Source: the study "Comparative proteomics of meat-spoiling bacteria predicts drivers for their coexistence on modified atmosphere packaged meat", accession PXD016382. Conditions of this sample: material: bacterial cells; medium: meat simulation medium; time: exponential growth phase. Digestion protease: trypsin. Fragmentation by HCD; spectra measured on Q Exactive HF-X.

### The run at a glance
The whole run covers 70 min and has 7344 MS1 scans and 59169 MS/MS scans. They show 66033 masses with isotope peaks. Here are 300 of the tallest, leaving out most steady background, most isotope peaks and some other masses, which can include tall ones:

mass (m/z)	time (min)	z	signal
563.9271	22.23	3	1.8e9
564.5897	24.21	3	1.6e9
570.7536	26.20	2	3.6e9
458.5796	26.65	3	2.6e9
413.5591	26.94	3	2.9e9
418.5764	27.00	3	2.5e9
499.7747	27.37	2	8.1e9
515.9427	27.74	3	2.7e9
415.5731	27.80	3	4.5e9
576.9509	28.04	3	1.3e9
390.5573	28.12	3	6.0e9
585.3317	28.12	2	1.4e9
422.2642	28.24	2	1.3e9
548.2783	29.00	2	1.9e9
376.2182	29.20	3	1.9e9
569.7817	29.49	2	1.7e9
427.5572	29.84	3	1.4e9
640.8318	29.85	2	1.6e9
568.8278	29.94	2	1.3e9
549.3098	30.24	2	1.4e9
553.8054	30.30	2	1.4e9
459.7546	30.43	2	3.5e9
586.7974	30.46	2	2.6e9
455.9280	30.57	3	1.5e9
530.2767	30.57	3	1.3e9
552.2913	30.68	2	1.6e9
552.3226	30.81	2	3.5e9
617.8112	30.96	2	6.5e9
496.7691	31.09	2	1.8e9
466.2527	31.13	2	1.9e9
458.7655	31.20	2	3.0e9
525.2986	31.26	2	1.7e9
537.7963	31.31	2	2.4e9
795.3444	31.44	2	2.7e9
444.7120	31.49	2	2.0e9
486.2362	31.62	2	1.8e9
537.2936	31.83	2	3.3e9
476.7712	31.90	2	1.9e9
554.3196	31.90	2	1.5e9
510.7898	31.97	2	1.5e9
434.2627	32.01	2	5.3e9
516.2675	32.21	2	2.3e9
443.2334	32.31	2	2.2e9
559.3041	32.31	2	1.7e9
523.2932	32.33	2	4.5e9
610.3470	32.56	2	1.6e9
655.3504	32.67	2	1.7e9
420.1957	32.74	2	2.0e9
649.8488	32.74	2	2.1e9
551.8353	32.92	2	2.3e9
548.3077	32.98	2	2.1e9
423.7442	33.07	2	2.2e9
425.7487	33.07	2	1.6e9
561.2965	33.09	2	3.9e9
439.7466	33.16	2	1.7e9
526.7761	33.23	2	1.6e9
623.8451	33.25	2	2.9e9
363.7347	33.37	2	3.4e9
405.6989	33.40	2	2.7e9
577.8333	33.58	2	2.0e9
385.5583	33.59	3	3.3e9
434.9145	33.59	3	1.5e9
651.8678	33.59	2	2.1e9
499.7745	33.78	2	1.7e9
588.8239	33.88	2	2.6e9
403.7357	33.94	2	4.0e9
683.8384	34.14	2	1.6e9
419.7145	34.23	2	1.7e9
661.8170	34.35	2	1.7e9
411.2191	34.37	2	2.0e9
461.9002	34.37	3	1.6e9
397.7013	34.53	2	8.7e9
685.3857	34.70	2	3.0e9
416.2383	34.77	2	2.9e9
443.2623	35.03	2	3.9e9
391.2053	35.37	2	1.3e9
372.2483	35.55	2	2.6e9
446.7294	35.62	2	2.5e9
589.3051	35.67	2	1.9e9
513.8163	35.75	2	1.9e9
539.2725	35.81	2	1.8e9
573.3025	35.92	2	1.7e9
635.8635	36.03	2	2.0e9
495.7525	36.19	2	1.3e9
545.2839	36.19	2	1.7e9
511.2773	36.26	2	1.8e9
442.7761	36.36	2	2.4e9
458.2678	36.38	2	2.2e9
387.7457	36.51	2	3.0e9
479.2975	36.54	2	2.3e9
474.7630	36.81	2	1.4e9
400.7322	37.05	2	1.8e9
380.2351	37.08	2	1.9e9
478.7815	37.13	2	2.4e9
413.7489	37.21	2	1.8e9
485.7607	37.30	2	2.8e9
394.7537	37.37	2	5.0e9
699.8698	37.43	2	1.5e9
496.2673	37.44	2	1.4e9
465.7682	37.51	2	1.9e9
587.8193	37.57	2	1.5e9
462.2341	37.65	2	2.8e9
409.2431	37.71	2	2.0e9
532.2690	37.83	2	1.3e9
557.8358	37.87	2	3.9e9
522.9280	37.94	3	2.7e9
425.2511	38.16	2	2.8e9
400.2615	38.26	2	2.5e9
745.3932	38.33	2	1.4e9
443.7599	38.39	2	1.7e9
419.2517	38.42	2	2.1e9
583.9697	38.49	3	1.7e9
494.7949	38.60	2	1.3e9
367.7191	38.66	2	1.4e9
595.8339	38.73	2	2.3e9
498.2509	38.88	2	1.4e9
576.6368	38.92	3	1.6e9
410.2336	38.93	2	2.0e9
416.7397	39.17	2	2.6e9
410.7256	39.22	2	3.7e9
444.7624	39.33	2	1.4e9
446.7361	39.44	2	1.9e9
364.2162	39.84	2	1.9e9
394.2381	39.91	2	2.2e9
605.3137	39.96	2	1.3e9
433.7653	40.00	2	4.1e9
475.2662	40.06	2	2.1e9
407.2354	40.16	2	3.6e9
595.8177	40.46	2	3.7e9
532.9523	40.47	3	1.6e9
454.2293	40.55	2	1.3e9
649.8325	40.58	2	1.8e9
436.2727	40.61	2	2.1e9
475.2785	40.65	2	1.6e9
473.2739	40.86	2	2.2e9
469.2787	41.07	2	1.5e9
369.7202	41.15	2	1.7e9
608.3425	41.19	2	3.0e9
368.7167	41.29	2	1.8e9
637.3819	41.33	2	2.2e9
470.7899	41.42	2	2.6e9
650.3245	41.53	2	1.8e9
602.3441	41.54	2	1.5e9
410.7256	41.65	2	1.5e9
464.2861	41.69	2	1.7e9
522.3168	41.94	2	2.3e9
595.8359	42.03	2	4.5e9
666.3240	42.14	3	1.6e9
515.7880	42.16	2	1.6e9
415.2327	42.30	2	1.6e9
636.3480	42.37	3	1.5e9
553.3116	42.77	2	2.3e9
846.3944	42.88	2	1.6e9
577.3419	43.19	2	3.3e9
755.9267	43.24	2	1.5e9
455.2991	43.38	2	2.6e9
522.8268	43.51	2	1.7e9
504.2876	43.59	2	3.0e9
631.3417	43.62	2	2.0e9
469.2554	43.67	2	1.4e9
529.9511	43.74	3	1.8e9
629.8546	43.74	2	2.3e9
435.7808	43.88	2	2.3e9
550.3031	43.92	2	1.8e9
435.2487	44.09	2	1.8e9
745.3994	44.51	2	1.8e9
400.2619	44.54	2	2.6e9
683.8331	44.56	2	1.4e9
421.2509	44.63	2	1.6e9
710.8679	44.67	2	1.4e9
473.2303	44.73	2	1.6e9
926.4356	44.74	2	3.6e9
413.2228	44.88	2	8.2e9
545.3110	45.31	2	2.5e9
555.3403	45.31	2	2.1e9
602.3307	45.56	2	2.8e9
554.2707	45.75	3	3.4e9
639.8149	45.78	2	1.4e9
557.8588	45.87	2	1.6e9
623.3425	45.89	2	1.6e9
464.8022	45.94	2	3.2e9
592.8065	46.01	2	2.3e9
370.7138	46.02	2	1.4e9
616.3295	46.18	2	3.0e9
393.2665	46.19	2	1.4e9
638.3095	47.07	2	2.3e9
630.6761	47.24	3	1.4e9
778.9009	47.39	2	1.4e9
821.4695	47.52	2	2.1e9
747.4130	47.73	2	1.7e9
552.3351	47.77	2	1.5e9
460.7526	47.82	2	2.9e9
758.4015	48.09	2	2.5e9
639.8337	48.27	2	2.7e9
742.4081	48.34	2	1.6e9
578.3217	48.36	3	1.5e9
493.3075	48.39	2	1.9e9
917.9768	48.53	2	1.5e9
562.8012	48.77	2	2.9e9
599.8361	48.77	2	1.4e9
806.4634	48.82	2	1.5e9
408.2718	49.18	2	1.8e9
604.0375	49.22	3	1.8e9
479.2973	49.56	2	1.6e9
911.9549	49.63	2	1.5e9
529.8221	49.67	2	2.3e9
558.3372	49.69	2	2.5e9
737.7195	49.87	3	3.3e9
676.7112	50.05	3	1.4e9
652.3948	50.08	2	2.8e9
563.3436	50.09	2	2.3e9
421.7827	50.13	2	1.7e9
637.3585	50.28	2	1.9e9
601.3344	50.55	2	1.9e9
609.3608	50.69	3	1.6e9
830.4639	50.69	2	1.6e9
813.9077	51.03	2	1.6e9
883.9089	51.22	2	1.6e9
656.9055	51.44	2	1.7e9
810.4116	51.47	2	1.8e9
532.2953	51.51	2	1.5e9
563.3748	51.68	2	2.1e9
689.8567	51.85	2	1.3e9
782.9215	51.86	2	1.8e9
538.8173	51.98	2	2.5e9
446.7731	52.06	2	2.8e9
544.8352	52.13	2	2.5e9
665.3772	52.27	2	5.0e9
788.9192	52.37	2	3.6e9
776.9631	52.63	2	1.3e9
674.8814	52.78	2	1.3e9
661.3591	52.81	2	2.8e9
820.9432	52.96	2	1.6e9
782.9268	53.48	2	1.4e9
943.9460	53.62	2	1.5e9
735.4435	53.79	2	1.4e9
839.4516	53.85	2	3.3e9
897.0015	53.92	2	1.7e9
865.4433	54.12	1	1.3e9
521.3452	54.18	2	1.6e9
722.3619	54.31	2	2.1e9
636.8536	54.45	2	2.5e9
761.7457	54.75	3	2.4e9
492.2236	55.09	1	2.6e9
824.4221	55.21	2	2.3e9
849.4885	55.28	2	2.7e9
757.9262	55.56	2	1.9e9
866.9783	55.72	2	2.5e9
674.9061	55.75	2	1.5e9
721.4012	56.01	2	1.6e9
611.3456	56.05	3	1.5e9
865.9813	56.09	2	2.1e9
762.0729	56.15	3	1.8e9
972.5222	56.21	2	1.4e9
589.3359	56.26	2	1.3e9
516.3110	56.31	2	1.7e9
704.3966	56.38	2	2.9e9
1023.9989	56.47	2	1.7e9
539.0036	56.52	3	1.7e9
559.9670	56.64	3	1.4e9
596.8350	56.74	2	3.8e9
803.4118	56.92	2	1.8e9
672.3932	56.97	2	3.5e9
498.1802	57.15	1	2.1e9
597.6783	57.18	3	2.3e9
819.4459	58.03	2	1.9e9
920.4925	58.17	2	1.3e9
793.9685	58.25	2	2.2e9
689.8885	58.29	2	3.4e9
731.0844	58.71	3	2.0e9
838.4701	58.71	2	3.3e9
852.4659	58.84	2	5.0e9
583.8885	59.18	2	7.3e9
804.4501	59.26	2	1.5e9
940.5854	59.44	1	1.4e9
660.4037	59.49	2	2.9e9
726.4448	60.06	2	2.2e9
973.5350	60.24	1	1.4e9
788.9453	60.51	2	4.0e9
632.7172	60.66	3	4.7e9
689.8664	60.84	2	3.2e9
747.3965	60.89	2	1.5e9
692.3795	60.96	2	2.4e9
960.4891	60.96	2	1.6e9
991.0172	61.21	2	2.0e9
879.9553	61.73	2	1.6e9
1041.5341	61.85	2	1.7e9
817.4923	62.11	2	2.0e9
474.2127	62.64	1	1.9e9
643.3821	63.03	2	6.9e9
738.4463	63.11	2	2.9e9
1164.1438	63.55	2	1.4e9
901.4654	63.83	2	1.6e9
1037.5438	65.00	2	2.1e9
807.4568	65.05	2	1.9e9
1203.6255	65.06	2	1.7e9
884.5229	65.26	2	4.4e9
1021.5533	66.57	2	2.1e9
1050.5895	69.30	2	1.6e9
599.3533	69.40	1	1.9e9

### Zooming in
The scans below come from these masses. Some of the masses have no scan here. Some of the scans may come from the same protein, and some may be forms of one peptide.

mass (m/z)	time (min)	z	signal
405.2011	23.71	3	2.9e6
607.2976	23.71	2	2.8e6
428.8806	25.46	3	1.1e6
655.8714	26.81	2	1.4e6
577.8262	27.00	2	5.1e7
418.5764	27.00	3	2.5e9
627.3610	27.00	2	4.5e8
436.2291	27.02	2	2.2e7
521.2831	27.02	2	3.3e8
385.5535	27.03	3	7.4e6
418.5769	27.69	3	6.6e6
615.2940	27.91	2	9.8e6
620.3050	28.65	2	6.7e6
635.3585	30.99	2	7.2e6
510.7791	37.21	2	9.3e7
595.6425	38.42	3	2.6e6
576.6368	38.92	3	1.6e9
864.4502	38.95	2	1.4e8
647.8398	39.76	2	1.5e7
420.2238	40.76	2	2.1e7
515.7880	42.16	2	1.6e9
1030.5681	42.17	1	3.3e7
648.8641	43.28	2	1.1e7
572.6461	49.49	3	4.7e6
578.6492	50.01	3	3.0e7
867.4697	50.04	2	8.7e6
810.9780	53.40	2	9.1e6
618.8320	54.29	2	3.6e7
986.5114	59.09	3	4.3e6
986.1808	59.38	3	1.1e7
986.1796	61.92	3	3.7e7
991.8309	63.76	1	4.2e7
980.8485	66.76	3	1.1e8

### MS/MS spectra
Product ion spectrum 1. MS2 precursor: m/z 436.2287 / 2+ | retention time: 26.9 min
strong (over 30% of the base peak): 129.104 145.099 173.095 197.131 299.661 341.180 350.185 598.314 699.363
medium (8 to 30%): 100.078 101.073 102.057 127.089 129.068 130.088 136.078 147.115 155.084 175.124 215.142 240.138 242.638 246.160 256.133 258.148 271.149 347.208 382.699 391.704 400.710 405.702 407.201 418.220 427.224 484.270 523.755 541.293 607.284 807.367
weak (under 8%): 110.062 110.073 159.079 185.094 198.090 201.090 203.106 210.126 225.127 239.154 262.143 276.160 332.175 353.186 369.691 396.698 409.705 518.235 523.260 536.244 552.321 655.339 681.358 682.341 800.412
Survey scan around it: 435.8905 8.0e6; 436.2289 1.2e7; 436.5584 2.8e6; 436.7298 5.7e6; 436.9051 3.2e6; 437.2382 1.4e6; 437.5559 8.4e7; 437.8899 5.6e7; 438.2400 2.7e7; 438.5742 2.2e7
Identified fragments: 110.073 = H immonium; 145.099 = a2; 155.084 = b2-H2O; 159.079 = TG internal; 173.095 = b2; 175.124 = y1; 185.094 = TT-H2O internal; 203.106 = TT internal; 242.638 = y4^2; 246.160 = y2; 256.133 = b3-H2O; 262.143 = y5-H2O^2; 271.149 = y5^2; 299.661 = y6^2; 341.180 = y7-H2O^2; 347.208 = y3; 350.185 = y7^2; 391.704 = y8-H2O^2; 400.710 = y8^2; 427.224 = p-H2O^2; 484.270 = y4; 541.293 = y5; 598.314 = y6; 681.358 = y7-H2O; 682.341 = y7-NH3; 699.363 = y7; 800.412 = y8
ID: ATTGGHTAR
Conf.: 99%
Protein: Pyruvate kinase (pyk, A0A1D2LXA8)

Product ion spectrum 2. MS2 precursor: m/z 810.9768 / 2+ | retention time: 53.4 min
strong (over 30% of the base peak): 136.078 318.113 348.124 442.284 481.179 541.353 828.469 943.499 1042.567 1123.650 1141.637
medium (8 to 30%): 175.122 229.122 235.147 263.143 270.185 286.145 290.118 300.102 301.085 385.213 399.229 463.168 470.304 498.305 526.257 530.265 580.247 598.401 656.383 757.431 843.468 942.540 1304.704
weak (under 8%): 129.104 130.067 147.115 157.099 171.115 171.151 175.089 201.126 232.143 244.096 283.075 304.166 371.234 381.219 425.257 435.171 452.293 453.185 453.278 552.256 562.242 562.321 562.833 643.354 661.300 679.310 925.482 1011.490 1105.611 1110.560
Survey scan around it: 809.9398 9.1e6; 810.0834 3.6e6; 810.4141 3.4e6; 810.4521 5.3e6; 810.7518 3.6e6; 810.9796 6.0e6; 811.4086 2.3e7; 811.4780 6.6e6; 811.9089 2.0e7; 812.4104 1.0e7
Identified fragments: 129.104 = y1-H2O; 147.115 = y1; 171.115 = b2; 270.185 = b3; 371.234 = y3-NH3; 381.219 = b4-H2O; 399.229 = b4; 470.304 = a5; 498.305 = b5; 598.401 = y5; 1123.650 = y10
ID: LGVEVPAEEVPIIQK
Conf.: 85%
Not ruled out: something else (15%)
Protein: Pyruvate kinase (pyk, A0A1D2LXA8)

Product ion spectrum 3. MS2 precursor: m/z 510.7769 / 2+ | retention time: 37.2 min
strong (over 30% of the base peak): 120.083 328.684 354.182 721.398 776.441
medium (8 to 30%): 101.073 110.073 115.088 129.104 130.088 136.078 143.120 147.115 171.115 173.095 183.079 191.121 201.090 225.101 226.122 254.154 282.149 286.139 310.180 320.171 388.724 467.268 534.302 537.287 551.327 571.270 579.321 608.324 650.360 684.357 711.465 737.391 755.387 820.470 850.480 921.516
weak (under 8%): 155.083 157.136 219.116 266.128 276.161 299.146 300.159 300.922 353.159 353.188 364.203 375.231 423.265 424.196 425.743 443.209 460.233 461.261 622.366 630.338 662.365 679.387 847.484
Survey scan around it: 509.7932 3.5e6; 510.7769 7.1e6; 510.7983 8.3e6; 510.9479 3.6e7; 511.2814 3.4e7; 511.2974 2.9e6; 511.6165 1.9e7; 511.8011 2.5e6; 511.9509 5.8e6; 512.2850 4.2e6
Identified fragments: 120.083 = F immonium; 129.104 = y1-H2O; 130.088 = y1-NH3; 147.115 = y1; 173.095 = a2; 183.079 = b2-H2O; 201.090 = b2; 276.161 = y2; 282.149 = b3-H2O; 300.159 = b3; 353.188 = b4-H2O; 375.231 = y3; 579.321 = y5; 650.360 = y6; 721.398 = y7; 820.470 = y8
ID: EAVAAGFVEK
Conf.: 99%
Protein: Pyruvate kinase (pyk, A0A1D2LXA8)
Likely interfering peptide: VALDEAFKK [z=2] - 171.115 = b2; 622.366 = y5; 737.391 = y6; 850.480 = y7; 921.516 = y8

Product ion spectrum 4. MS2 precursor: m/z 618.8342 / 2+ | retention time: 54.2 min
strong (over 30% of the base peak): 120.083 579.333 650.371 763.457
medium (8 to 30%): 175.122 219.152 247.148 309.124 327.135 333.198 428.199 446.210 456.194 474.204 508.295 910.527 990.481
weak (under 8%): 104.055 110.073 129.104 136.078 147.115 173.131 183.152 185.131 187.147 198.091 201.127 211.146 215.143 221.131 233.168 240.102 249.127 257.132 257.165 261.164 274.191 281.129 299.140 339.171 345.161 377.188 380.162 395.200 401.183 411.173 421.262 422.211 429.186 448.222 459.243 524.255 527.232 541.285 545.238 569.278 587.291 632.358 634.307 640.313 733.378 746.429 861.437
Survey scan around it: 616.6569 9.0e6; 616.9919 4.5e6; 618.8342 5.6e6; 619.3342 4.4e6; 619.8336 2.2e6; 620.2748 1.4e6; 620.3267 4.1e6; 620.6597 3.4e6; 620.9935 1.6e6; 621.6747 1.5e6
Identified fragments: 120.083 = F immonium; 175.122 = y1; 185.131 = IA internal; 198.091 = a3; 219.152 = FV-CO internal; 221.131 = TF-CO internal; 233.168 = FI-CO internal; 247.148 = FV internal; 249.127 = TF internal; 257.165 = y2-NH3; 261.164 = FI internal; 274.191 = y2; 299.140 = a4; 309.124 = b4-H2O; 327.135 = b4; 377.188 = GATF internal; 421.262 = y3; 446.210 = a5; 456.194 = b5-H2O; 474.204 = b5; 508.295 = y4; 569.278 = b6-H2O; 579.333 = y5; 587.291 = b6; 632.358 = y6-H2O; 640.313 = b7-H2O; 650.371 = y6; 746.429 = y7-NH3; 763.457 = y7; 910.527 = y8
ID: N(-nh3)GATFIAASFVR
Conf.: 70%
Not ruled out: something else (30%)
Protein: Pyruvate kinase (pyk, A0A1D2LXA8), if the peptide is right

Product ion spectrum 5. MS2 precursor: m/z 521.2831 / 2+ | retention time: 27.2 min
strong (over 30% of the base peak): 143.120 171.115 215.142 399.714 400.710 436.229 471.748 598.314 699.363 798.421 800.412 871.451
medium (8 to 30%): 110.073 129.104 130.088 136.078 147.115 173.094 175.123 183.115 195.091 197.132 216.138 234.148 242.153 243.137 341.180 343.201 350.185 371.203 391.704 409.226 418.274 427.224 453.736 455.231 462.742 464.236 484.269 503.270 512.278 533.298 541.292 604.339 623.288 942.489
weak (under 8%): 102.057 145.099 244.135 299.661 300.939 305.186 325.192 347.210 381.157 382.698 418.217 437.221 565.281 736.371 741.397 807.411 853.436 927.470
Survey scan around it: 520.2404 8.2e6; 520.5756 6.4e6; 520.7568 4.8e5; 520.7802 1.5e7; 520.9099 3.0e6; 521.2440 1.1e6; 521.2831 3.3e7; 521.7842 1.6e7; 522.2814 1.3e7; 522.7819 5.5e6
Relative to scan 1, the neutral mass is about 170.11 Da heavier. The two peak together, so the shorter may have broken off the longer in the ion source. Recurring here: scan 1's y4, y5, y6, y6^2, y7, y7^2, y8 and y8^2. Moved by the same mass: scan 1's b2 to 343.201 (b4 here).
Identified fragments: 110.073 = H immonium; 143.120 = a2; 145.099 = AT-CO internal; 171.115 = b2; 173.094 = AT internal; 175.123 = y1; 195.091 = GH internal; 242.153 = b3; 244.135 = AAT internal; 299.661 = y6^2; 325.192 = b4-H2O; 341.180 = y7-H2O^2; 343.201 = b4; 347.210 = y3; 350.185 = y7^2; 391.704 = y8-H2O^2; 400.710 = y8^2; 427.224 = y9-H2O^2; 436.229 = y9^2; 462.742 = y10-H2O^2; 471.748 = y10^2; 484.269 = y4; 512.278 = p-H2O^2; 541.292 = y5; 598.314 = y6; 699.363 = y7; 800.412 = y8; 853.436 = y9-H2O; 871.451 = y9; 942.489 = y10
ID: VAATTGGHTAR
Conf.: 99%
Protein: Pyruvate kinase (pyk, A0A1D2LXA8)

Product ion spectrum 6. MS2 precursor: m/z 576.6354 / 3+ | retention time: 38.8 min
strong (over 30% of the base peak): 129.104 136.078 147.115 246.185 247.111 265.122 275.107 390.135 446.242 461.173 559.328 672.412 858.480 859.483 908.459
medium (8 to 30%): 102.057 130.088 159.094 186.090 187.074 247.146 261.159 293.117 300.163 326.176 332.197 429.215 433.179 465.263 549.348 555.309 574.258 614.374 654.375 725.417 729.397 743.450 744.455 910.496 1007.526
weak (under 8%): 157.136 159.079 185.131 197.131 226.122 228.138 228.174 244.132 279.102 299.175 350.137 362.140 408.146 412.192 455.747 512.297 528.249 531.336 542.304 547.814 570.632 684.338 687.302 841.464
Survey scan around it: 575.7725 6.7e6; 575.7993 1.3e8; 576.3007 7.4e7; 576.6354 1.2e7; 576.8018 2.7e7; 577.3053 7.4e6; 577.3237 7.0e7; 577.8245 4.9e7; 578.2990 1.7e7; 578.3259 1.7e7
Identified fragments: 102.057 = E immonium; 455.747 = y9^2; 512.297 = y10^2; 547.814 = y11^2; 555.309 = y5; 570.632 = p-H2O^3; 654.375 = y6; 687.302 = b7-H2O; 725.417 = y7; 910.496 = y9
ID: QSSTTEAIGQAVAHTAR
Conf.: 90%
Protein: Pyruvate kinase (pyk, A0A1D2LXA8)
Likely interfering peptide: EYDALINANK [z=2] - 147.115 = y1; 261.159 = y2; 293.117 = b2; 332.197 = y3; 408.146 = b3; 446.242 = y4; 559.328 = y5; 672.412 = y6; 743.450 = y7; 858.480 = y8

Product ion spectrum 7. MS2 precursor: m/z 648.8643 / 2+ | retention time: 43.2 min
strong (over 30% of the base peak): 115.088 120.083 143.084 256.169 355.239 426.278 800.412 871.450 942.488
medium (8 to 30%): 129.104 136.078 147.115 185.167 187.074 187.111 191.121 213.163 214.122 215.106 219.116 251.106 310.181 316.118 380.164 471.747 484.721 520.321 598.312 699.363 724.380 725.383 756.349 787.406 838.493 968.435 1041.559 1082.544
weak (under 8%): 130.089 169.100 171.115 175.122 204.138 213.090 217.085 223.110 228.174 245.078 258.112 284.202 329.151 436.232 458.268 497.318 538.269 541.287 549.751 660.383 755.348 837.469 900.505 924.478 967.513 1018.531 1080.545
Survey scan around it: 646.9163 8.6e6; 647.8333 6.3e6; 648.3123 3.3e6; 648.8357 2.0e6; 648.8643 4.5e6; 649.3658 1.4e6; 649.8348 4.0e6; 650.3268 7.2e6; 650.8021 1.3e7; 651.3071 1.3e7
Relative to scan 5, this peptide measures about 255.16 Da heavier. Recurring here: scan 5's y5, y6, y7, y8, y9, y9^2, y10 and y10^2. Moved by the same mass: that scan's b2 to 426.278 (b4 here), b3 to 497.318 (b5 here).
Identified fragments: 115.088 = a1; 143.084 = b1; 171.115 = VA internal; 175.122 = y1; 185.167 = IV-CO internal; 213.163 = IV internal; 228.174 = a2; 256.169 = b2; 284.202 = IVA internal; 355.239 = b3; 426.278 = b4; 436.232 = y9^2; 471.747 = y10^2; 497.318 = b5; 541.287 = y5; 598.312 = y6; 699.363 = y7; 800.412 = y8; 871.450 = y9; 924.478 = y10-H2O; 942.488 = y10; 1041.559 = y11
ID: (carb)-VIVAATTGGHTAR
Conf.: 90%
Protein: Pyruvate kinase (pyk, A0A1D2LXA8)

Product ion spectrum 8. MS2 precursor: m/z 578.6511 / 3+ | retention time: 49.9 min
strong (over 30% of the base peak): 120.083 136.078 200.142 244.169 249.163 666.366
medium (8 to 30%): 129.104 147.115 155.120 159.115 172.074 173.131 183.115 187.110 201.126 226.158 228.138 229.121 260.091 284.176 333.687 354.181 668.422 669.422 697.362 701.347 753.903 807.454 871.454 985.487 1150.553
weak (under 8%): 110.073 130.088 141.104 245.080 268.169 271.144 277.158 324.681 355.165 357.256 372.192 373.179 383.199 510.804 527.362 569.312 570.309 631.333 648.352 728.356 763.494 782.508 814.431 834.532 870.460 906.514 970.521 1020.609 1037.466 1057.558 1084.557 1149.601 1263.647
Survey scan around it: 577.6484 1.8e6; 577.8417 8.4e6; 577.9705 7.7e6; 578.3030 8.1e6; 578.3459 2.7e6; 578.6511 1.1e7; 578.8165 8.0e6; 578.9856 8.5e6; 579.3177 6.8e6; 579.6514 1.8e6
Identified fragments: 110.073 = H immonium; 129.104 = y1-H2O; 130.088 = y1-NH3; 147.115 = y1; 200.142 = a2; 226.158 = y2-H2O; 228.138 = b2; 244.169 = y2; 357.256 = y3; 510.804 = y10^2; 527.362 = y5; 631.333 = y12-NH3^2; 697.362 = y13^2; 753.903 = y14^2; 763.494 = y7; 834.532 = y8
ID: NILDEEN(deam)AAHVGIIPK
Conf.: 95%
Protein: Pyruvate kinase (pyk, A0A1D2LXA8)

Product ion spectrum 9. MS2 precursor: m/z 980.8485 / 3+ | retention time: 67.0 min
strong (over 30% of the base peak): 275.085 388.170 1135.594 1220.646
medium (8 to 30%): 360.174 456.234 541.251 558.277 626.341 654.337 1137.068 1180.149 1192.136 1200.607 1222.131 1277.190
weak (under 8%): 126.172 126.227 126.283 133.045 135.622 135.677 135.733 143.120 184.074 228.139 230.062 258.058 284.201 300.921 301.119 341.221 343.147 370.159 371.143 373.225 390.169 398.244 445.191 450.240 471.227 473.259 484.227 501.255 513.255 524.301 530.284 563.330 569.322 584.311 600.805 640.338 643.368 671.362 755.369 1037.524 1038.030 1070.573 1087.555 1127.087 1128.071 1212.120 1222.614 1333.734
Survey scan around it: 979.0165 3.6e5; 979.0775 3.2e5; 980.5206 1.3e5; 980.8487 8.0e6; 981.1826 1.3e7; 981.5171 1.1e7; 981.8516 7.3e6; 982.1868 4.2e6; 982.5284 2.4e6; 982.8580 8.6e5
Identified fragments: 133.045 = a1; 228.139 = NL internal; 258.058 = b2-NH3; 275.085 = b2; 284.201 = LLG internal; 341.221 = NLL internal; 360.174 = a3; 370.159 = b3-H2O; 371.143 = b3-NH3; 373.225 = y3; 388.170 = b3; 398.244 = NLLG internal; 473.259 = a4; 484.227 = b4-NH3; 501.255 = b4; 530.284 = a5; 541.251 = b5-NH3; 558.277 = b5; 600.805 = y10^2; 643.368 = a6; 654.337 = b6-NH3; 671.362 = b6; 1037.524 = y18^2; 1038.030 = y18^2 13C; 1127.087 = y20-NH3^2; 1135.594 = y20^2; 1192.136 = y21^2; 1200.607 = y10; 1212.120 = y22-NH3^2; 1220.646 = y22^2; 1277.190 = y23^2; 1333.734 = y24^2
ID: C(cam)NLLGLPVITATQMLDSMQNNPRPTR
Conf.: 90%
Protein: Pyruvate kinase (pyk, A0A1D2LXA8)

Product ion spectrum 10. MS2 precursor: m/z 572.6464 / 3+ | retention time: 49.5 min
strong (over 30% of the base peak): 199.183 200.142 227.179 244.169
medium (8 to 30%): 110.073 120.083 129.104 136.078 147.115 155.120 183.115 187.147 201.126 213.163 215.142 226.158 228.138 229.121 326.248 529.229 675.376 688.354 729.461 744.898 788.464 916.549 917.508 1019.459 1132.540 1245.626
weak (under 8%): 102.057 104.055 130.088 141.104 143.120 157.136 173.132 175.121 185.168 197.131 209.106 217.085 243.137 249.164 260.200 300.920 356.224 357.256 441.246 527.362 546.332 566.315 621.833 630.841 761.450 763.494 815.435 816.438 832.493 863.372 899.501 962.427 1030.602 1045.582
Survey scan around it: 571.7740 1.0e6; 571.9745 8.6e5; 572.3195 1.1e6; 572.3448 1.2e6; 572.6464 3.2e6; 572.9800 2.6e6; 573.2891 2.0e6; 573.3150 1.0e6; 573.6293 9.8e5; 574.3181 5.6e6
Against scan 8, this peptide measures about 18.01 Da lighter. Shared peaks include that scan's b2, y1, y2, y3, y5 and y7. Shifted by that mass, divided by the ion's charge: scan 8's y13^2 to 688.354, y14^2 to 744.898.
Identified fragments: 102.057 = E immonium; 110.073 = H immonium; 129.104 = y1-H2O; 130.088 = y1-NH3; 147.115 = y1; 200.142 = a2; 226.158 = y2-H2O; 228.138 = b2; 244.169 = y2; 357.256 = y3; 527.362 = y5; 566.315 = y11^2; 621.833 = y12-H2O^2; 630.841 = y12^2; 688.354 = y13^2; 744.898 = y14^2; 763.494 = y7
ID: NILDEEN(-nh3)AAHVGIIPK
Conf.: 70%
Not ruled out: something else (30%)
Protein: Pyruvate kinase (pyk, A0A1D2LXA8), if the peptide is right

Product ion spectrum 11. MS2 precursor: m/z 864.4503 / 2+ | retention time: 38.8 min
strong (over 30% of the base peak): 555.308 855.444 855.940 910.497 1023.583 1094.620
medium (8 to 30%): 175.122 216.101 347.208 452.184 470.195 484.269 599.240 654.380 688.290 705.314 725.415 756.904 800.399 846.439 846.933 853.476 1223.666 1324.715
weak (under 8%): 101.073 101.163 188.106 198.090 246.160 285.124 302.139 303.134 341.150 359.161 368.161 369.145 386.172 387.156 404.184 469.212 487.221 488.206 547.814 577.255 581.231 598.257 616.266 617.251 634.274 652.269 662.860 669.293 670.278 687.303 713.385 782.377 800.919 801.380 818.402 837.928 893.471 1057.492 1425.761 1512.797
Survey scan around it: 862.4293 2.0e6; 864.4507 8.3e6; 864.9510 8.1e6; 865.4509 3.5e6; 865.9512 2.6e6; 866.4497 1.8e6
Same neutral mass as scan 6, at another charge and at about the same time. The peaks in common include that scan's y5, y6, y7, y9 and y11^2.
Identified fragments: 101.073 = a1; 175.122 = y1; 188.106 = a2; 198.090 = b2-H2O; 216.101 = b2; 246.160 = y2; 285.124 = b3-H2O; 302.139 = TEA internal; 303.134 = b3; 347.208 = y3; 386.172 = b4-H2O; 387.156 = b4-NH3; 404.184 = b4; 484.269 = y4; 487.221 = b5-H2O; 488.206 = b5-NH3; 547.814 = y11^2; 555.308 = y5; 616.266 = b6-H2O; 617.251 = b6-NH3; 634.274 = b6; 654.380 = y6; 662.860 = y13^2; 687.303 = b7-H2O; 688.290 = b7-NH3; 705.314 = b7; 713.385 = y14^2; 725.415 = y7; 756.904 = y15^2; 801.380 = b8-NH3; 818.402 = b8; 853.476 = y8; 855.444 = p-H2O^2; 855.940 = p-NH3^2; 893.471 = y9-NH3; 910.497 = y9; 1023.583 = y10; 1057.492 = b11-NH3; 1094.620 = y11; 1223.666 = y12; 1324.715 = y13; 1425.761 = y14; 1512.797 = y15
ID: QSSTTEAIGQAVAHTAR
Conf.: 99%
Protein: Pyruvate kinase (pyk, A0A1D2LXA8)

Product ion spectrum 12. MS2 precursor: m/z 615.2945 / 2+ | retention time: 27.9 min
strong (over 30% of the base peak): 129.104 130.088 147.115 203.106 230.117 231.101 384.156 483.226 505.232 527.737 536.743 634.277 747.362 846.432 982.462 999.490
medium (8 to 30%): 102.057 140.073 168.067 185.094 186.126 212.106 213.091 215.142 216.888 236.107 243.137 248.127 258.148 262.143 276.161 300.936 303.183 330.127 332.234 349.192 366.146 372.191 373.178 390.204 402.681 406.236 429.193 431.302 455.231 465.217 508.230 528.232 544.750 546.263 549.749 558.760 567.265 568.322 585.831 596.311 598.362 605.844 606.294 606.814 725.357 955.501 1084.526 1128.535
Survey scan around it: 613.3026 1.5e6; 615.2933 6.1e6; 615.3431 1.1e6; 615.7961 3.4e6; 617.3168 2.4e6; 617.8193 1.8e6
Identified fragments: 102.057 = E immonium; 129.104 = y1-H2O; 130.088 = y1-NH3; 147.115 = y1; 203.106 = a2; 213.091 = b2-H2O; 215.142 = IE-CO internal; 231.101 = b2; 243.137 = IE internal; 262.143 = y2; 366.146 = b3-H2O; 372.191 = y3-H2O; 373.178 = y3-NH3; 384.156 = b3; 390.204 = y3; 455.231 = a4; 465.217 = b4-H2O; 483.226 = b4; 505.232 = y4; 596.311 = b5; 606.294 = p-H2O^2; 634.277 = y5; 725.357 = b6; 747.362 = y6; 846.432 = y7; 982.462 = y8-NH3; 999.490 = y8; 1128.535 = y9
ID: TEH(ox)VIEDQDK
Conf.: 90%
Protein: Pyruvate kinase (pyk, A0A1D2LXA8)

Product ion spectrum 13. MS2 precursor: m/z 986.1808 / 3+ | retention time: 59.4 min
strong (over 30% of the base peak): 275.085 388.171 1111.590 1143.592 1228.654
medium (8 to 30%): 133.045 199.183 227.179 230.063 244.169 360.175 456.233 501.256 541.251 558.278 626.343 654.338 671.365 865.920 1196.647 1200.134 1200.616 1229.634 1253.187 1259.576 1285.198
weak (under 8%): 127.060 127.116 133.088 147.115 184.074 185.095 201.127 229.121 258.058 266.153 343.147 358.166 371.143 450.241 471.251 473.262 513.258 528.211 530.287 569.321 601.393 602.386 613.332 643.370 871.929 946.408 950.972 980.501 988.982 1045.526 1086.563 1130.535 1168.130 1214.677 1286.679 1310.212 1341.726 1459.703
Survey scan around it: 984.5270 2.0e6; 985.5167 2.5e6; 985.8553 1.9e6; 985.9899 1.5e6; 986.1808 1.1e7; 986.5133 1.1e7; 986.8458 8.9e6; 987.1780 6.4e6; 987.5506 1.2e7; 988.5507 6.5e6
Relative to scan 9, this peptide measures about 16.00 Da heavier. Shared peaks include that scan's b2, b3, b4, b5, b6 and y10. Shifted by that mass, divided by the ion's charge: that scan's y18^2 to 1045.526, y20^2 to 1143.592, y21^2 to 1200.134, y24^2 to 1341.726.
Identified fragments: 133.045 = a1; 199.183 = LL-CO internal; 201.127 = LD-CO internal; 227.179 = LL internal; 229.121 = LD internal; 258.058 = b2-NH3; 275.085 = b2; 360.175 = a3; 371.143 = b3-NH3; 388.171 = b3; 473.262 = a4; 501.256 = b4; 530.287 = a5; 541.251 = b5-NH3; 558.278 = b5; 643.370 = a6; 654.338 = b6-NH3; 671.365 = b6; 980.501 = p-NH3^3; 988.982 = y17^2; 1045.526 = y18^2; 1111.590 = y20-CH4SO^2; 1143.592 = y20^2; 1168.130 = y21-CH4SO^2; 1200.134 = y21^2; 1200.616 = y10; 1341.726 = y24^2
ID: C(cam)NLLGLPVITATQM(ox)LDSMQNNPRPTR
Conf.: 80%
Not ruled out: C(cam)NLLGLPVITATQMLDSM(ox)QNNPRPTR (10%)
Too few site-determining ions to place the modification firmly.
Protein: Pyruvate kinase (pyk, A0A1D2LXA8)

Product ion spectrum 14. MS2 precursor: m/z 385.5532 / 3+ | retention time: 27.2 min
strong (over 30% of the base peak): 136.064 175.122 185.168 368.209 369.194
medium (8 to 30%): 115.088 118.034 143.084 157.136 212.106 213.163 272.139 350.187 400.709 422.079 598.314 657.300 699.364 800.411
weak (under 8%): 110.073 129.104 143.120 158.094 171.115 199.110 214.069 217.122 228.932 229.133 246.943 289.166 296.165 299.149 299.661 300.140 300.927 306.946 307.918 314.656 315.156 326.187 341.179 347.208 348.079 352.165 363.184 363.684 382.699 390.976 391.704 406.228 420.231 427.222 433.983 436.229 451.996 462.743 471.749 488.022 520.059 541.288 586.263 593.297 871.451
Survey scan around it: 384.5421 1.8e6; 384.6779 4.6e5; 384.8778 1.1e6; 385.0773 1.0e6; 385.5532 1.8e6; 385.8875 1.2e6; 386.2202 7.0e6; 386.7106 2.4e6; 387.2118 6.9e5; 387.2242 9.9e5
Relative to scan 5, this peptide measures about 113.09 Da heavier. The two peak together, so the shorter may have broken off the longer in the ion source. Recurring here: scan 5's y6^2, y7, y7^2, y8, y8^2, y9, y9^2 and y10^2.
Identified fragments: 110.073 = H immonium; 158.094 = y1-NH3; 175.122 = y1; 185.168 = a2; 213.163 = b2; 229.133 = y2-NH3; 299.661 = y6^2; 341.179 = y7-H2O^2; 347.208 = y3; 350.187 = y7^2; 391.704 = y8-H2O^2; 400.709 = y8^2; 427.222 = y9-H2O^2; 436.229 = y9^2; 462.743 = y10-H2O^2; 471.749 = y10^2; 541.288 = y5; 598.314 = y6; 699.364 = y7; 800.411 = y8; 871.451 = y9
ID: IVAATTGGHTAR
Conf.: 99%
Protein: Pyruvate kinase (pyk, A0A1D2LXA8)

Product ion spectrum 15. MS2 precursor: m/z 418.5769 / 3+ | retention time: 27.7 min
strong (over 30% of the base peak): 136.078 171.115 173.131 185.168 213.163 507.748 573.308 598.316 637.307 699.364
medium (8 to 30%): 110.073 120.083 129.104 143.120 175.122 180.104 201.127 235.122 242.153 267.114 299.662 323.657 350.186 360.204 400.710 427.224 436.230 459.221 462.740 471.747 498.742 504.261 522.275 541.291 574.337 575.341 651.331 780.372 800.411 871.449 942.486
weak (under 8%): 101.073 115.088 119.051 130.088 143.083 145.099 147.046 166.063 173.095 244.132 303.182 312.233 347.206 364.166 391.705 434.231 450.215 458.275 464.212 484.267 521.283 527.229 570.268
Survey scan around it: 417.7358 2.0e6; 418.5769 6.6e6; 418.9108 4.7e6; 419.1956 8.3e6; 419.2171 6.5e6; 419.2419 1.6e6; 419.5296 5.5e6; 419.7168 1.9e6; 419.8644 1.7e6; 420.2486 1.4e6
Compared with scan 7, the neutral mass is about 43.01 Da lighter. The peaks in common include scan 7's y5, y6, y7, y8, y9, y9^2, y10 and y10^2. Moved by the same mass: scan 7's b2 to 213.163, b3 to 312.233.
Identified fragments: 110.073 = H immonium; 175.122 = y1; 185.168 = a2; 213.163 = b2; 242.153 = VAA internal; 244.132 = AAT internal; 299.662 = y6^2; 312.233 = b3; 347.206 = y3; 350.186 = y7^2; 391.705 = y8-H2O^2; 400.710 = y8^2; 427.224 = y9-H2O^2; 436.230 = y9^2; 462.740 = y10-H2O^2; 471.747 = y10^2; 484.267 = y4; 521.283 = y11^2; 541.291 = y5; 598.316 = y6; 699.364 = y7; 800.411 = y8; 871.449 = y9; 942.486 = y10
ID: VIVAATTGGHTAR
Conf.: 99%
Protein: Pyruvate kinase (pyk, A0A1D2LXA8)

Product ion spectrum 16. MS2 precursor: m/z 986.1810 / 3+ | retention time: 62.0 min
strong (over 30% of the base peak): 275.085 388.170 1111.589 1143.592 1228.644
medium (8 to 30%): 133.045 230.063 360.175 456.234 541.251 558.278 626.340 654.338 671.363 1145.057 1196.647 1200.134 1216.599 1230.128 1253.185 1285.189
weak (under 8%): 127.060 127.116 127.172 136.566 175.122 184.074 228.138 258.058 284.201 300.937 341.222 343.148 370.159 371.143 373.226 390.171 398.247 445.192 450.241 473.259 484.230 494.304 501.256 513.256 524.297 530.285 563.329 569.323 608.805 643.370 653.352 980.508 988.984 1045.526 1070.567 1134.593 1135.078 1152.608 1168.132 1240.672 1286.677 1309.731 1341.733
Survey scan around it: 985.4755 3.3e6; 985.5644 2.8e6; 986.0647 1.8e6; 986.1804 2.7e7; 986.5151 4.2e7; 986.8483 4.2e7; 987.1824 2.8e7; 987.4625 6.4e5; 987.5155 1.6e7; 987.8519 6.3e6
Relative to scan 9, the neutral mass is about 16.00 Da heavier. The peaks in common include scan 9's b2, b3, b4, b5, b6 and y3. Moved by the same mass, divided by the ion's charge: that scan's y10 to 1216.599, y10^2 to 608.805, y18^2 to 1045.526, y20^2 to 1143.592, y21^2 to 1200.134.
Identified fragments: 133.045 = a1; 175.122 = y1; 228.138 = NL internal; 258.058 = b2-NH3; 275.085 = b2; 284.201 = LLG internal; 341.222 = NLL internal; 360.175 = a3; 370.159 = b3-H2O; 371.143 = b3-NH3; 373.226 = y3; 388.170 = b3; 398.247 = NLLG internal; 473.259 = a4; 484.230 = b4-NH3; 501.256 = b4; 530.285 = a5; 541.251 = b5-NH3; 558.278 = b5; 608.805 = y10^2; 643.370 = a6; 653.352 = b6-H2O; 654.338 = b6-NH3; 671.363 = b6; 980.508 = p-NH3^3; 988.984 = y17^2; 1045.526 = y18^2; 1111.589 = y20-CH4SO^2; 1134.593 = y20-H2O^2; 1135.078 = y20-NH3^2; 1143.592 = y20^2; 1152.608 = y10-CH4SO; 1168.132 = y21-CH4SO^2; 1196.647 = y22-CH4SO^2; 1200.134 = y21^2; 1216.599 = y10; 1228.644 = y22^2; 1253.185 = y23-CH4SO^2; 1285.189 = y23^2; 1309.731 = y24-CH4SO^2; 1341.733 = y24^2
ID: C(cam)NLLGLPVITATQMLDSM(ox)QNNPRPTR
Conf.: 90%
Protein: Pyruvate kinase (pyk, A0A1D2LXA8)

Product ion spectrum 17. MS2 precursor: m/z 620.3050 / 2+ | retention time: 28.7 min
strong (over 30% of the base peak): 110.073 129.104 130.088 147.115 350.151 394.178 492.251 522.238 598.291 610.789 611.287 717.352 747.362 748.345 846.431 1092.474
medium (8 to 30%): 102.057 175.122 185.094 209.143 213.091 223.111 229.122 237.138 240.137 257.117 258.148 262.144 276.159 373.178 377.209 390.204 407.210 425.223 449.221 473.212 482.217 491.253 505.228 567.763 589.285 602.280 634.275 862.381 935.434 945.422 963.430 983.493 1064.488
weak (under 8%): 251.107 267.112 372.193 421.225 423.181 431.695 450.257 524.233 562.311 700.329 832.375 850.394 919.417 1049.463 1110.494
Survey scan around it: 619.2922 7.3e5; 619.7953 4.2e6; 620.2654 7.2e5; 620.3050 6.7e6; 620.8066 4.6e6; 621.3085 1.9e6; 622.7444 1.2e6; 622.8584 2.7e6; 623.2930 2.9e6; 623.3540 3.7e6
Relative to scan 12, this peptide measures about 10.02 Da heavier. Shared peaks include scan 12's y1, y2, y3, y4, y5, y6 and y7. Moved by the same mass: that scan's b3 to 394.178.
Identified fragments: 102.057 = E immonium; 110.073 = H immonium; 129.104 = y1-H2O; 130.088 = y1-NH3; 147.115 = y1; 209.143 = HV-CO internal; 229.122 = a2; 237.138 = HV internal; 257.117 = b2; 262.144 = y2; 267.112 = EH internal; 372.193 = y3-H2O; 373.178 = y3-NH3; 390.204 = y3; 394.178 = b3; 492.251 = y8^2; 505.228 = y4; 634.275 = y5; 747.362 = y6; 846.431 = y7; 983.493 = y8
ID: (+26)-TEHVIEDQDK
Conf.: 85%
Not ruled out: something else (15%)
Protein: Pyruvate kinase (pyk, A0A1D2LXA8)

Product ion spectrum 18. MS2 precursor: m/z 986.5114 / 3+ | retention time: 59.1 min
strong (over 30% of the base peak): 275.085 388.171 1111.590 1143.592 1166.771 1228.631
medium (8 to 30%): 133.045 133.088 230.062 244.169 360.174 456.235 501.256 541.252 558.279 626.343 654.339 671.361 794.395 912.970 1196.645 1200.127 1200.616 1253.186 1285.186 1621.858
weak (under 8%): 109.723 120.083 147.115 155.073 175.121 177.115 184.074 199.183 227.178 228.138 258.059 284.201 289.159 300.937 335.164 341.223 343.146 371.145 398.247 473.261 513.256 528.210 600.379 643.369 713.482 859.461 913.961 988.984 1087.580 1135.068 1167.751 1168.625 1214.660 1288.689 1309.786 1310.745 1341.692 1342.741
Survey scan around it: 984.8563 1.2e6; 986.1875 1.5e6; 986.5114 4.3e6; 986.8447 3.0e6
Identified fragments: 133.045 = a1; 175.121 = y1; 199.183 = LL-CO internal; 227.178 = LL internal; 228.138 = NL internal; 258.059 = b2-NH3; 275.085 = b2; 284.201 = LLG internal; 341.223 = NLL internal; 360.174 = a3; 371.145 = b3-NH3; 388.171 = b3; 398.247 = NLLG internal; 473.261 = a4; 501.256 = b4; 541.252 = b5-NH3; 558.279 = b5; 643.369 = a6; 654.339 = b6-NH3; 671.361 = b6; 988.984 = y17^2; 1111.590 = y20-CH4SO^2; 1135.068 = y20-NH3^2; 1143.592 = y20^2; 1196.645 = y22-CH4SO^2; 1200.127 = y21^2; 1200.616 = y10; 1228.631 = y22^2; 1253.186 = y23-CH4SO^2; 1285.186 = y23^2
ID: C(cam)NLLGLPVITATQM(ox)LDSMQNNPRPTR isolated at M+1
Conf.: 75%
Not ruled out: C(cam)NLLGLPVITATQMLDSM(ox)QNNPRPTR isolated at M+1 (10%)
Too few site-determining ions to place the modification firmly.
Protein: Pyruvate kinase (pyk, A0A1D2LXA8)

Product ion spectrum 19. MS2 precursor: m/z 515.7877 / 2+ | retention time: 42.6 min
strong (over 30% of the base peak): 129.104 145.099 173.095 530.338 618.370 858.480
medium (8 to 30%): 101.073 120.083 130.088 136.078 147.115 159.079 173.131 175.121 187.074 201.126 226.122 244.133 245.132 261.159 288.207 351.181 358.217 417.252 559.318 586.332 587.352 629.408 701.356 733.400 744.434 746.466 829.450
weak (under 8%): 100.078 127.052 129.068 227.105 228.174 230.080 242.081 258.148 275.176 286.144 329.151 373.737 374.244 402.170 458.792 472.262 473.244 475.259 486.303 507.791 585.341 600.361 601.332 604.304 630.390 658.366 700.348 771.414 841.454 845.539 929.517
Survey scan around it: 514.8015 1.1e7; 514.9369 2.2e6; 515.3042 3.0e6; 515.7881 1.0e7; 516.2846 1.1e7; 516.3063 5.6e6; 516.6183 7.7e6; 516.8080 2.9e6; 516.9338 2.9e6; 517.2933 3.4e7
Identified fragments: 145.099 = a2; 173.095 = b2; 175.121 = y1; 288.207 = y2; 329.151 = NDV internal; 402.170 = b4; 417.252 = y3; 530.338 = y4; 629.408 = y5; 744.434 = y6; 841.454 = y7-NH3; 858.480 = y7; 929.517 = y8
ID: TANDVLEIR
Conf.: 99%
Protein: Pyruvate kinase (pyk, A0A1D2LXA8)

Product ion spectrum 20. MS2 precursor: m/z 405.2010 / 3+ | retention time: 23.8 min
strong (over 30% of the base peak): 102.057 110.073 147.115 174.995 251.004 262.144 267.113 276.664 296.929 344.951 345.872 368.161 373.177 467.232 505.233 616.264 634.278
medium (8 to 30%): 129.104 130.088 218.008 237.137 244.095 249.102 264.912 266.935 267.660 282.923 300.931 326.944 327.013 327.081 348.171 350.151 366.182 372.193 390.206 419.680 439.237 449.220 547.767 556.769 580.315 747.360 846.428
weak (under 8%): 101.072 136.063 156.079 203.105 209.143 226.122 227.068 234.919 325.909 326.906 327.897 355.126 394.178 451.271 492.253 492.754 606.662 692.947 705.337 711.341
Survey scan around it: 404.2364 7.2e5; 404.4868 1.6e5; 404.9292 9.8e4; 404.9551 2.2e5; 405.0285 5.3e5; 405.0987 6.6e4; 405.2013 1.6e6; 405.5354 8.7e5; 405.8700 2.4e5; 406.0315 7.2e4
Compared with scan 12, the neutral mass is about 15.99 Da lighter. Recurring here: scan 12's y1, y2, y3, y4, y5, y6 and y7. Moved by the same mass: scan 12's b3 to 368.161, b4 to 467.232, b5 to 580.315.
Identified fragments: 101.072 = Q immonium; 102.057 = E immonium; 110.073 = H immonium; 129.104 = y1-H2O; 130.088 = y1-NH3; 147.115 = y1; 203.105 = a2; 209.143 = HV-CO internal; 237.137 = HV internal; 244.095 = DQ internal; 249.102 = EH-H2O internal; 262.144 = y2; 267.113 = EH internal; 348.171 = EHV-H2O internal; 350.151 = b3-H2O; 366.182 = EHV internal; 368.161 = b3; 372.193 = y3-H2O; 373.177 = y3-NH3; 390.206 = y3; 439.237 = a4; 449.220 = b4-H2O; 467.232 = b4; 492.253 = y8^2; 505.233 = y4; 547.767 = y9-H2O^2; 556.769 = y9^2; 580.315 = b5; 616.264 = y5-H2O; 634.278 = y5; 747.360 = y6; 846.428 = y7
ID: TEHVIEDQDK
Conf.: 99%
Protein: Pyruvate kinase (pyk, A0A1D2LXA8)

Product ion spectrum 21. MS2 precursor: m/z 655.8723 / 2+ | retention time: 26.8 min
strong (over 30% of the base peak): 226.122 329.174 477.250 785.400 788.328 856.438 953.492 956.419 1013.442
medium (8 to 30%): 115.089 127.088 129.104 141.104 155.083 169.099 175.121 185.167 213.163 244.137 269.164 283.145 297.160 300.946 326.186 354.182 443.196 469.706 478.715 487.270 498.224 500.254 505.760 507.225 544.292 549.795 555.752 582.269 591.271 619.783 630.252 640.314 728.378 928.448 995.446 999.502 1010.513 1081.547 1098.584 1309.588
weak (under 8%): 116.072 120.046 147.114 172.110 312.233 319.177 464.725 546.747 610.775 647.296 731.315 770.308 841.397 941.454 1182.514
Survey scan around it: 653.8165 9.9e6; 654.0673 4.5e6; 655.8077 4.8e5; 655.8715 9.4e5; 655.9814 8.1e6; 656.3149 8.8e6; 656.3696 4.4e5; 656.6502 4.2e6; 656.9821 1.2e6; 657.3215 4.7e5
Identified fragments: no ion series assigned
ID: no reliable match

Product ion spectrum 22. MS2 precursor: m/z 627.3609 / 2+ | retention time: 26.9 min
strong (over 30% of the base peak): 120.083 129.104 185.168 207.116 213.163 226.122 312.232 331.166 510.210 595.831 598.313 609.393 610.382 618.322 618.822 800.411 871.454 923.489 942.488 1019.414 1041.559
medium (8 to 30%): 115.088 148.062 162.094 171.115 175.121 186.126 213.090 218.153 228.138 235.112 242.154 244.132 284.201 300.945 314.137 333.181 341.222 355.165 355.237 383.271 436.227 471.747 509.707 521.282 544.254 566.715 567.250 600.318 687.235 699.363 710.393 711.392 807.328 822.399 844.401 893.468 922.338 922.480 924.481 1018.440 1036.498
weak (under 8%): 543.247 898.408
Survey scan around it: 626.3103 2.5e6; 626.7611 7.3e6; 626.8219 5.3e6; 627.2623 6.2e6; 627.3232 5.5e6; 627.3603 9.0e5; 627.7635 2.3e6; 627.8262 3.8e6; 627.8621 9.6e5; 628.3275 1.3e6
The same neutral mass as scan 15, in a different charge state. Recurring here: that scan's y6, y7, y8, y9, y9^2, y10, y10^2 and y11^2.
Identified fragments: 175.121 = y1; 185.168 = a2; 213.163 = b2; 226.122 = AAT-H2O internal; 242.154 = VAA internal; 244.132 = AAT internal; 284.201 = IVA internal; 312.232 = b3; 331.166 = ATTG internal; 355.237 = IVAA internal; 383.271 = b4; 436.227 = y9^2; 471.747 = y10^2; 521.282 = y11^2; 598.313 = y6; 699.363 = y7; 800.411 = y8; 871.454 = y9; 924.481 = y10-H2O; 942.488 = y10; 1041.559 = y11
ID: VIVAATTGGHTAR
Conf.: 99%
Protein: Pyruvate kinase (pyk, A0A1D2LXA8)

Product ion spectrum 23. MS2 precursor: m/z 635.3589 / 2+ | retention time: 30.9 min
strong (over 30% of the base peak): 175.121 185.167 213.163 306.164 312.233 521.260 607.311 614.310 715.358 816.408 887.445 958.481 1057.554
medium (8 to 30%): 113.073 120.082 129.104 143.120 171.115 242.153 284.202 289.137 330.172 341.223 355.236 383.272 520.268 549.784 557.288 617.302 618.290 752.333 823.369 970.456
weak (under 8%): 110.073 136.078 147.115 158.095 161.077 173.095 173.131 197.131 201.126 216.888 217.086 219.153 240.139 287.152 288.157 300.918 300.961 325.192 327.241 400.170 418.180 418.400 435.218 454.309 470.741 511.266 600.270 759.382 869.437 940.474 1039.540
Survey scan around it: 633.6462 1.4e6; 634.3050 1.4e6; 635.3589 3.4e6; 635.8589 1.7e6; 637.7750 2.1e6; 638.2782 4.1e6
Relative to scan 15, this peptide measures about 15.99 Da heavier. Shared peaks include scan 15's b2, b3 and y1. Shifted by that mass: scan 15's y5 to 557.288, y6 to 614.310, y7 to 715.358, y8 to 816.408, y9 to 887.445.
Identified fragments: 110.073 = H immonium; 143.120 = VA-CO internal; 158.095 = y1-NH3; 171.115 = VA internal; 173.095 = AT internal; 175.121 = y1; 185.167 = a2; 213.163 = b2; 242.153 = VAA internal; 284.202 = IVA internal; 312.233 = b3; 355.236 = IVAA internal; 383.272 = b4; 435.218 = y9-H2O^2; 454.309 = b5; 470.741 = y10-H2O^2; 557.288 = y5; 614.310 = y6; 715.358 = y7; 816.408 = y8; 869.437 = y9-H2O; 887.445 = y9; 940.474 = y10-H2O; 958.481 = y10; 1039.540 = y11-H2O; 1057.554 = y11
ID: VIVAATTGGH(ox)TAR
Conf.: 70%
Not ruled out: something else (30%)
Protein: Pyruvate kinase (pyk, A0A1D2LXA8), if the peptide is right

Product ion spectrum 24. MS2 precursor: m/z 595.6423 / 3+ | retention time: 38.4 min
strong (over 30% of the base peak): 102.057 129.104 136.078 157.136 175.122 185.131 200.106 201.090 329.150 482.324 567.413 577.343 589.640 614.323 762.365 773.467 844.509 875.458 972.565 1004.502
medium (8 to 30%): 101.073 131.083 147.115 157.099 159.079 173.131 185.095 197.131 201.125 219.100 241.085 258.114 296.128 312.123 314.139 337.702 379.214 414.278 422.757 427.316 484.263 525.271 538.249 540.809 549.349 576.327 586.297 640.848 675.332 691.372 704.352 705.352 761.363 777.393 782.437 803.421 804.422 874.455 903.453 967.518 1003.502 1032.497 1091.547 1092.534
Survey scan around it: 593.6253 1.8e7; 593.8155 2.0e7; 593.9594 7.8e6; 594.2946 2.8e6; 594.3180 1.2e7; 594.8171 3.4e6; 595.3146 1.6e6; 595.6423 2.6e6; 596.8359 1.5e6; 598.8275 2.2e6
Identified fragments: 101.073 = a1; 102.057 = E immonium; 175.122 = y1; 484.263 = y9^2; 540.809 = y10^2; 576.327 = y11^2; 589.640 = p-H2O^3; 640.848 = y12^2; 691.372 = y13^2; 782.437 = y7; 967.518 = y9
ID: QSSTTEAIGQAVAH(cam)TAR
Conf.: 35%
Not ruled out: something else (65%)
Protein: Pyruvate kinase (pyk, A0A1D2LXA8), if the peptide is right

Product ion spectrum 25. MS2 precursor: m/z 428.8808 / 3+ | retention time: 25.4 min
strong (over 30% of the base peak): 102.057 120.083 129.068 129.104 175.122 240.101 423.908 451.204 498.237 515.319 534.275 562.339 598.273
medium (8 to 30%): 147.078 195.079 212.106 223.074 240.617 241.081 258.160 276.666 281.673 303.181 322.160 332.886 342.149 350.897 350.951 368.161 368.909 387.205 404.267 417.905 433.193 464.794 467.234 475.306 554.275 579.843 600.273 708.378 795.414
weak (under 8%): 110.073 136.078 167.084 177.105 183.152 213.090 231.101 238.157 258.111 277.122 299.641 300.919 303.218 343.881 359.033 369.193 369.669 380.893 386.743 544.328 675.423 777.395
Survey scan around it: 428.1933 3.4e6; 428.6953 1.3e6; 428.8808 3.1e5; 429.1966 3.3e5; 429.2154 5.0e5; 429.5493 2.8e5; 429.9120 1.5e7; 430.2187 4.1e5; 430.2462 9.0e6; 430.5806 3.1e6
Identified fragments: no ion series assigned
ID: no peptide assigned

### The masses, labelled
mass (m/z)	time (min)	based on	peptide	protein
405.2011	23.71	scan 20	TEHVIEDQDK	pyk
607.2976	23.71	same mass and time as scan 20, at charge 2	TEHVIEDQDK	pyk
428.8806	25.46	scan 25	not assigned	-
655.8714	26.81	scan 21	not assigned	-
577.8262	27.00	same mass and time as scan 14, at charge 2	IVAATTGGHTAR	pyk
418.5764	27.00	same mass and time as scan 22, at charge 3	VIVAATTGGHTAR	pyk
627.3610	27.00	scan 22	VIVAATTGGHTAR	pyk
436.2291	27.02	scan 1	ATTGGHTAR	pyk
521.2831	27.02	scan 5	VAATTGGHTAR	pyk
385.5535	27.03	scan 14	IVAATTGGHTAR	pyk
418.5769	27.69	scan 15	VIVAATTGGHTAR	pyk
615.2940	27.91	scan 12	TEH(ox)VIEDQDK	pyk
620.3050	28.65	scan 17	(+26)-TEHVIEDQDK	pyk
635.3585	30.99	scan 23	VIVAATTGGH(ox)TAR (uncertain)	pyk, if the peptide is right
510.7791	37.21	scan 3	EAVAAGFVEK	pyk
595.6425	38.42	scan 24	QSSTTEAIGQAVAH(cam)TAR (only a guess)	pyk, if the peptide is right
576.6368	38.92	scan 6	QSSTTEAIGQAVAHTAR	pyk
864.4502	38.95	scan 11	QSSTTEAIGQAVAHTAR	pyk
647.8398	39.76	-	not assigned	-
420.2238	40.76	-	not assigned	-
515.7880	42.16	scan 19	TANDVLEIR	pyk
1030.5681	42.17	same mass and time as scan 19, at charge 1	TANDVLEIR	pyk
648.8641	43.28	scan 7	(carb)-VIVAATTGGHTAR	pyk
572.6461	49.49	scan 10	NILDEEN(-nh3)AAHVGIIPK (uncertain)	pyk, if the peptide is right
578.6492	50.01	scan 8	NILDEEN(deam)AAHVGIIPK	pyk
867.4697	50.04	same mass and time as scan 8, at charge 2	NILDEEN(deam)AAHVGIIPK	pyk
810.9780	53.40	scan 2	LGVEVPAEEVPIIQK	pyk
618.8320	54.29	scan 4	N(-nh3)GATFIAASFVR (uncertain)	pyk, if the peptide is right
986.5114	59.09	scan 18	C(cam)NLLGLPVITATQM(ox)LDSMQNNPRPTR isolated at M+1 (site uncertain)	pyk
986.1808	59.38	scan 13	C(cam)NLLGLPVITATQM(ox)LDSMQNNPRPTR (site uncertain)	pyk
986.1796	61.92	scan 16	C(cam)NLLGLPVITATQMLDSM(ox)QNNPRPTR	pyk
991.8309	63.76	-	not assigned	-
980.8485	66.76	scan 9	C(cam)NLLGLPVITATQMLDSMQNNPRPTR	pyk

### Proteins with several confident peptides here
- Scans 1, 2, 3, 5, 6, 7, 8, 9, 11, 12, 13, 14, 15, 16, 17, 18, 19, 20 and 22: 11 peptides of Pyruvate kinase (pyk, A0A1D2LXA8). These scans cover residues 197-221, 248-262, 268-293, 336-345, 353-369, 375-387 and 438-447 of its 474 residues. Scans 4, 10, 23 and 24 may belong here too.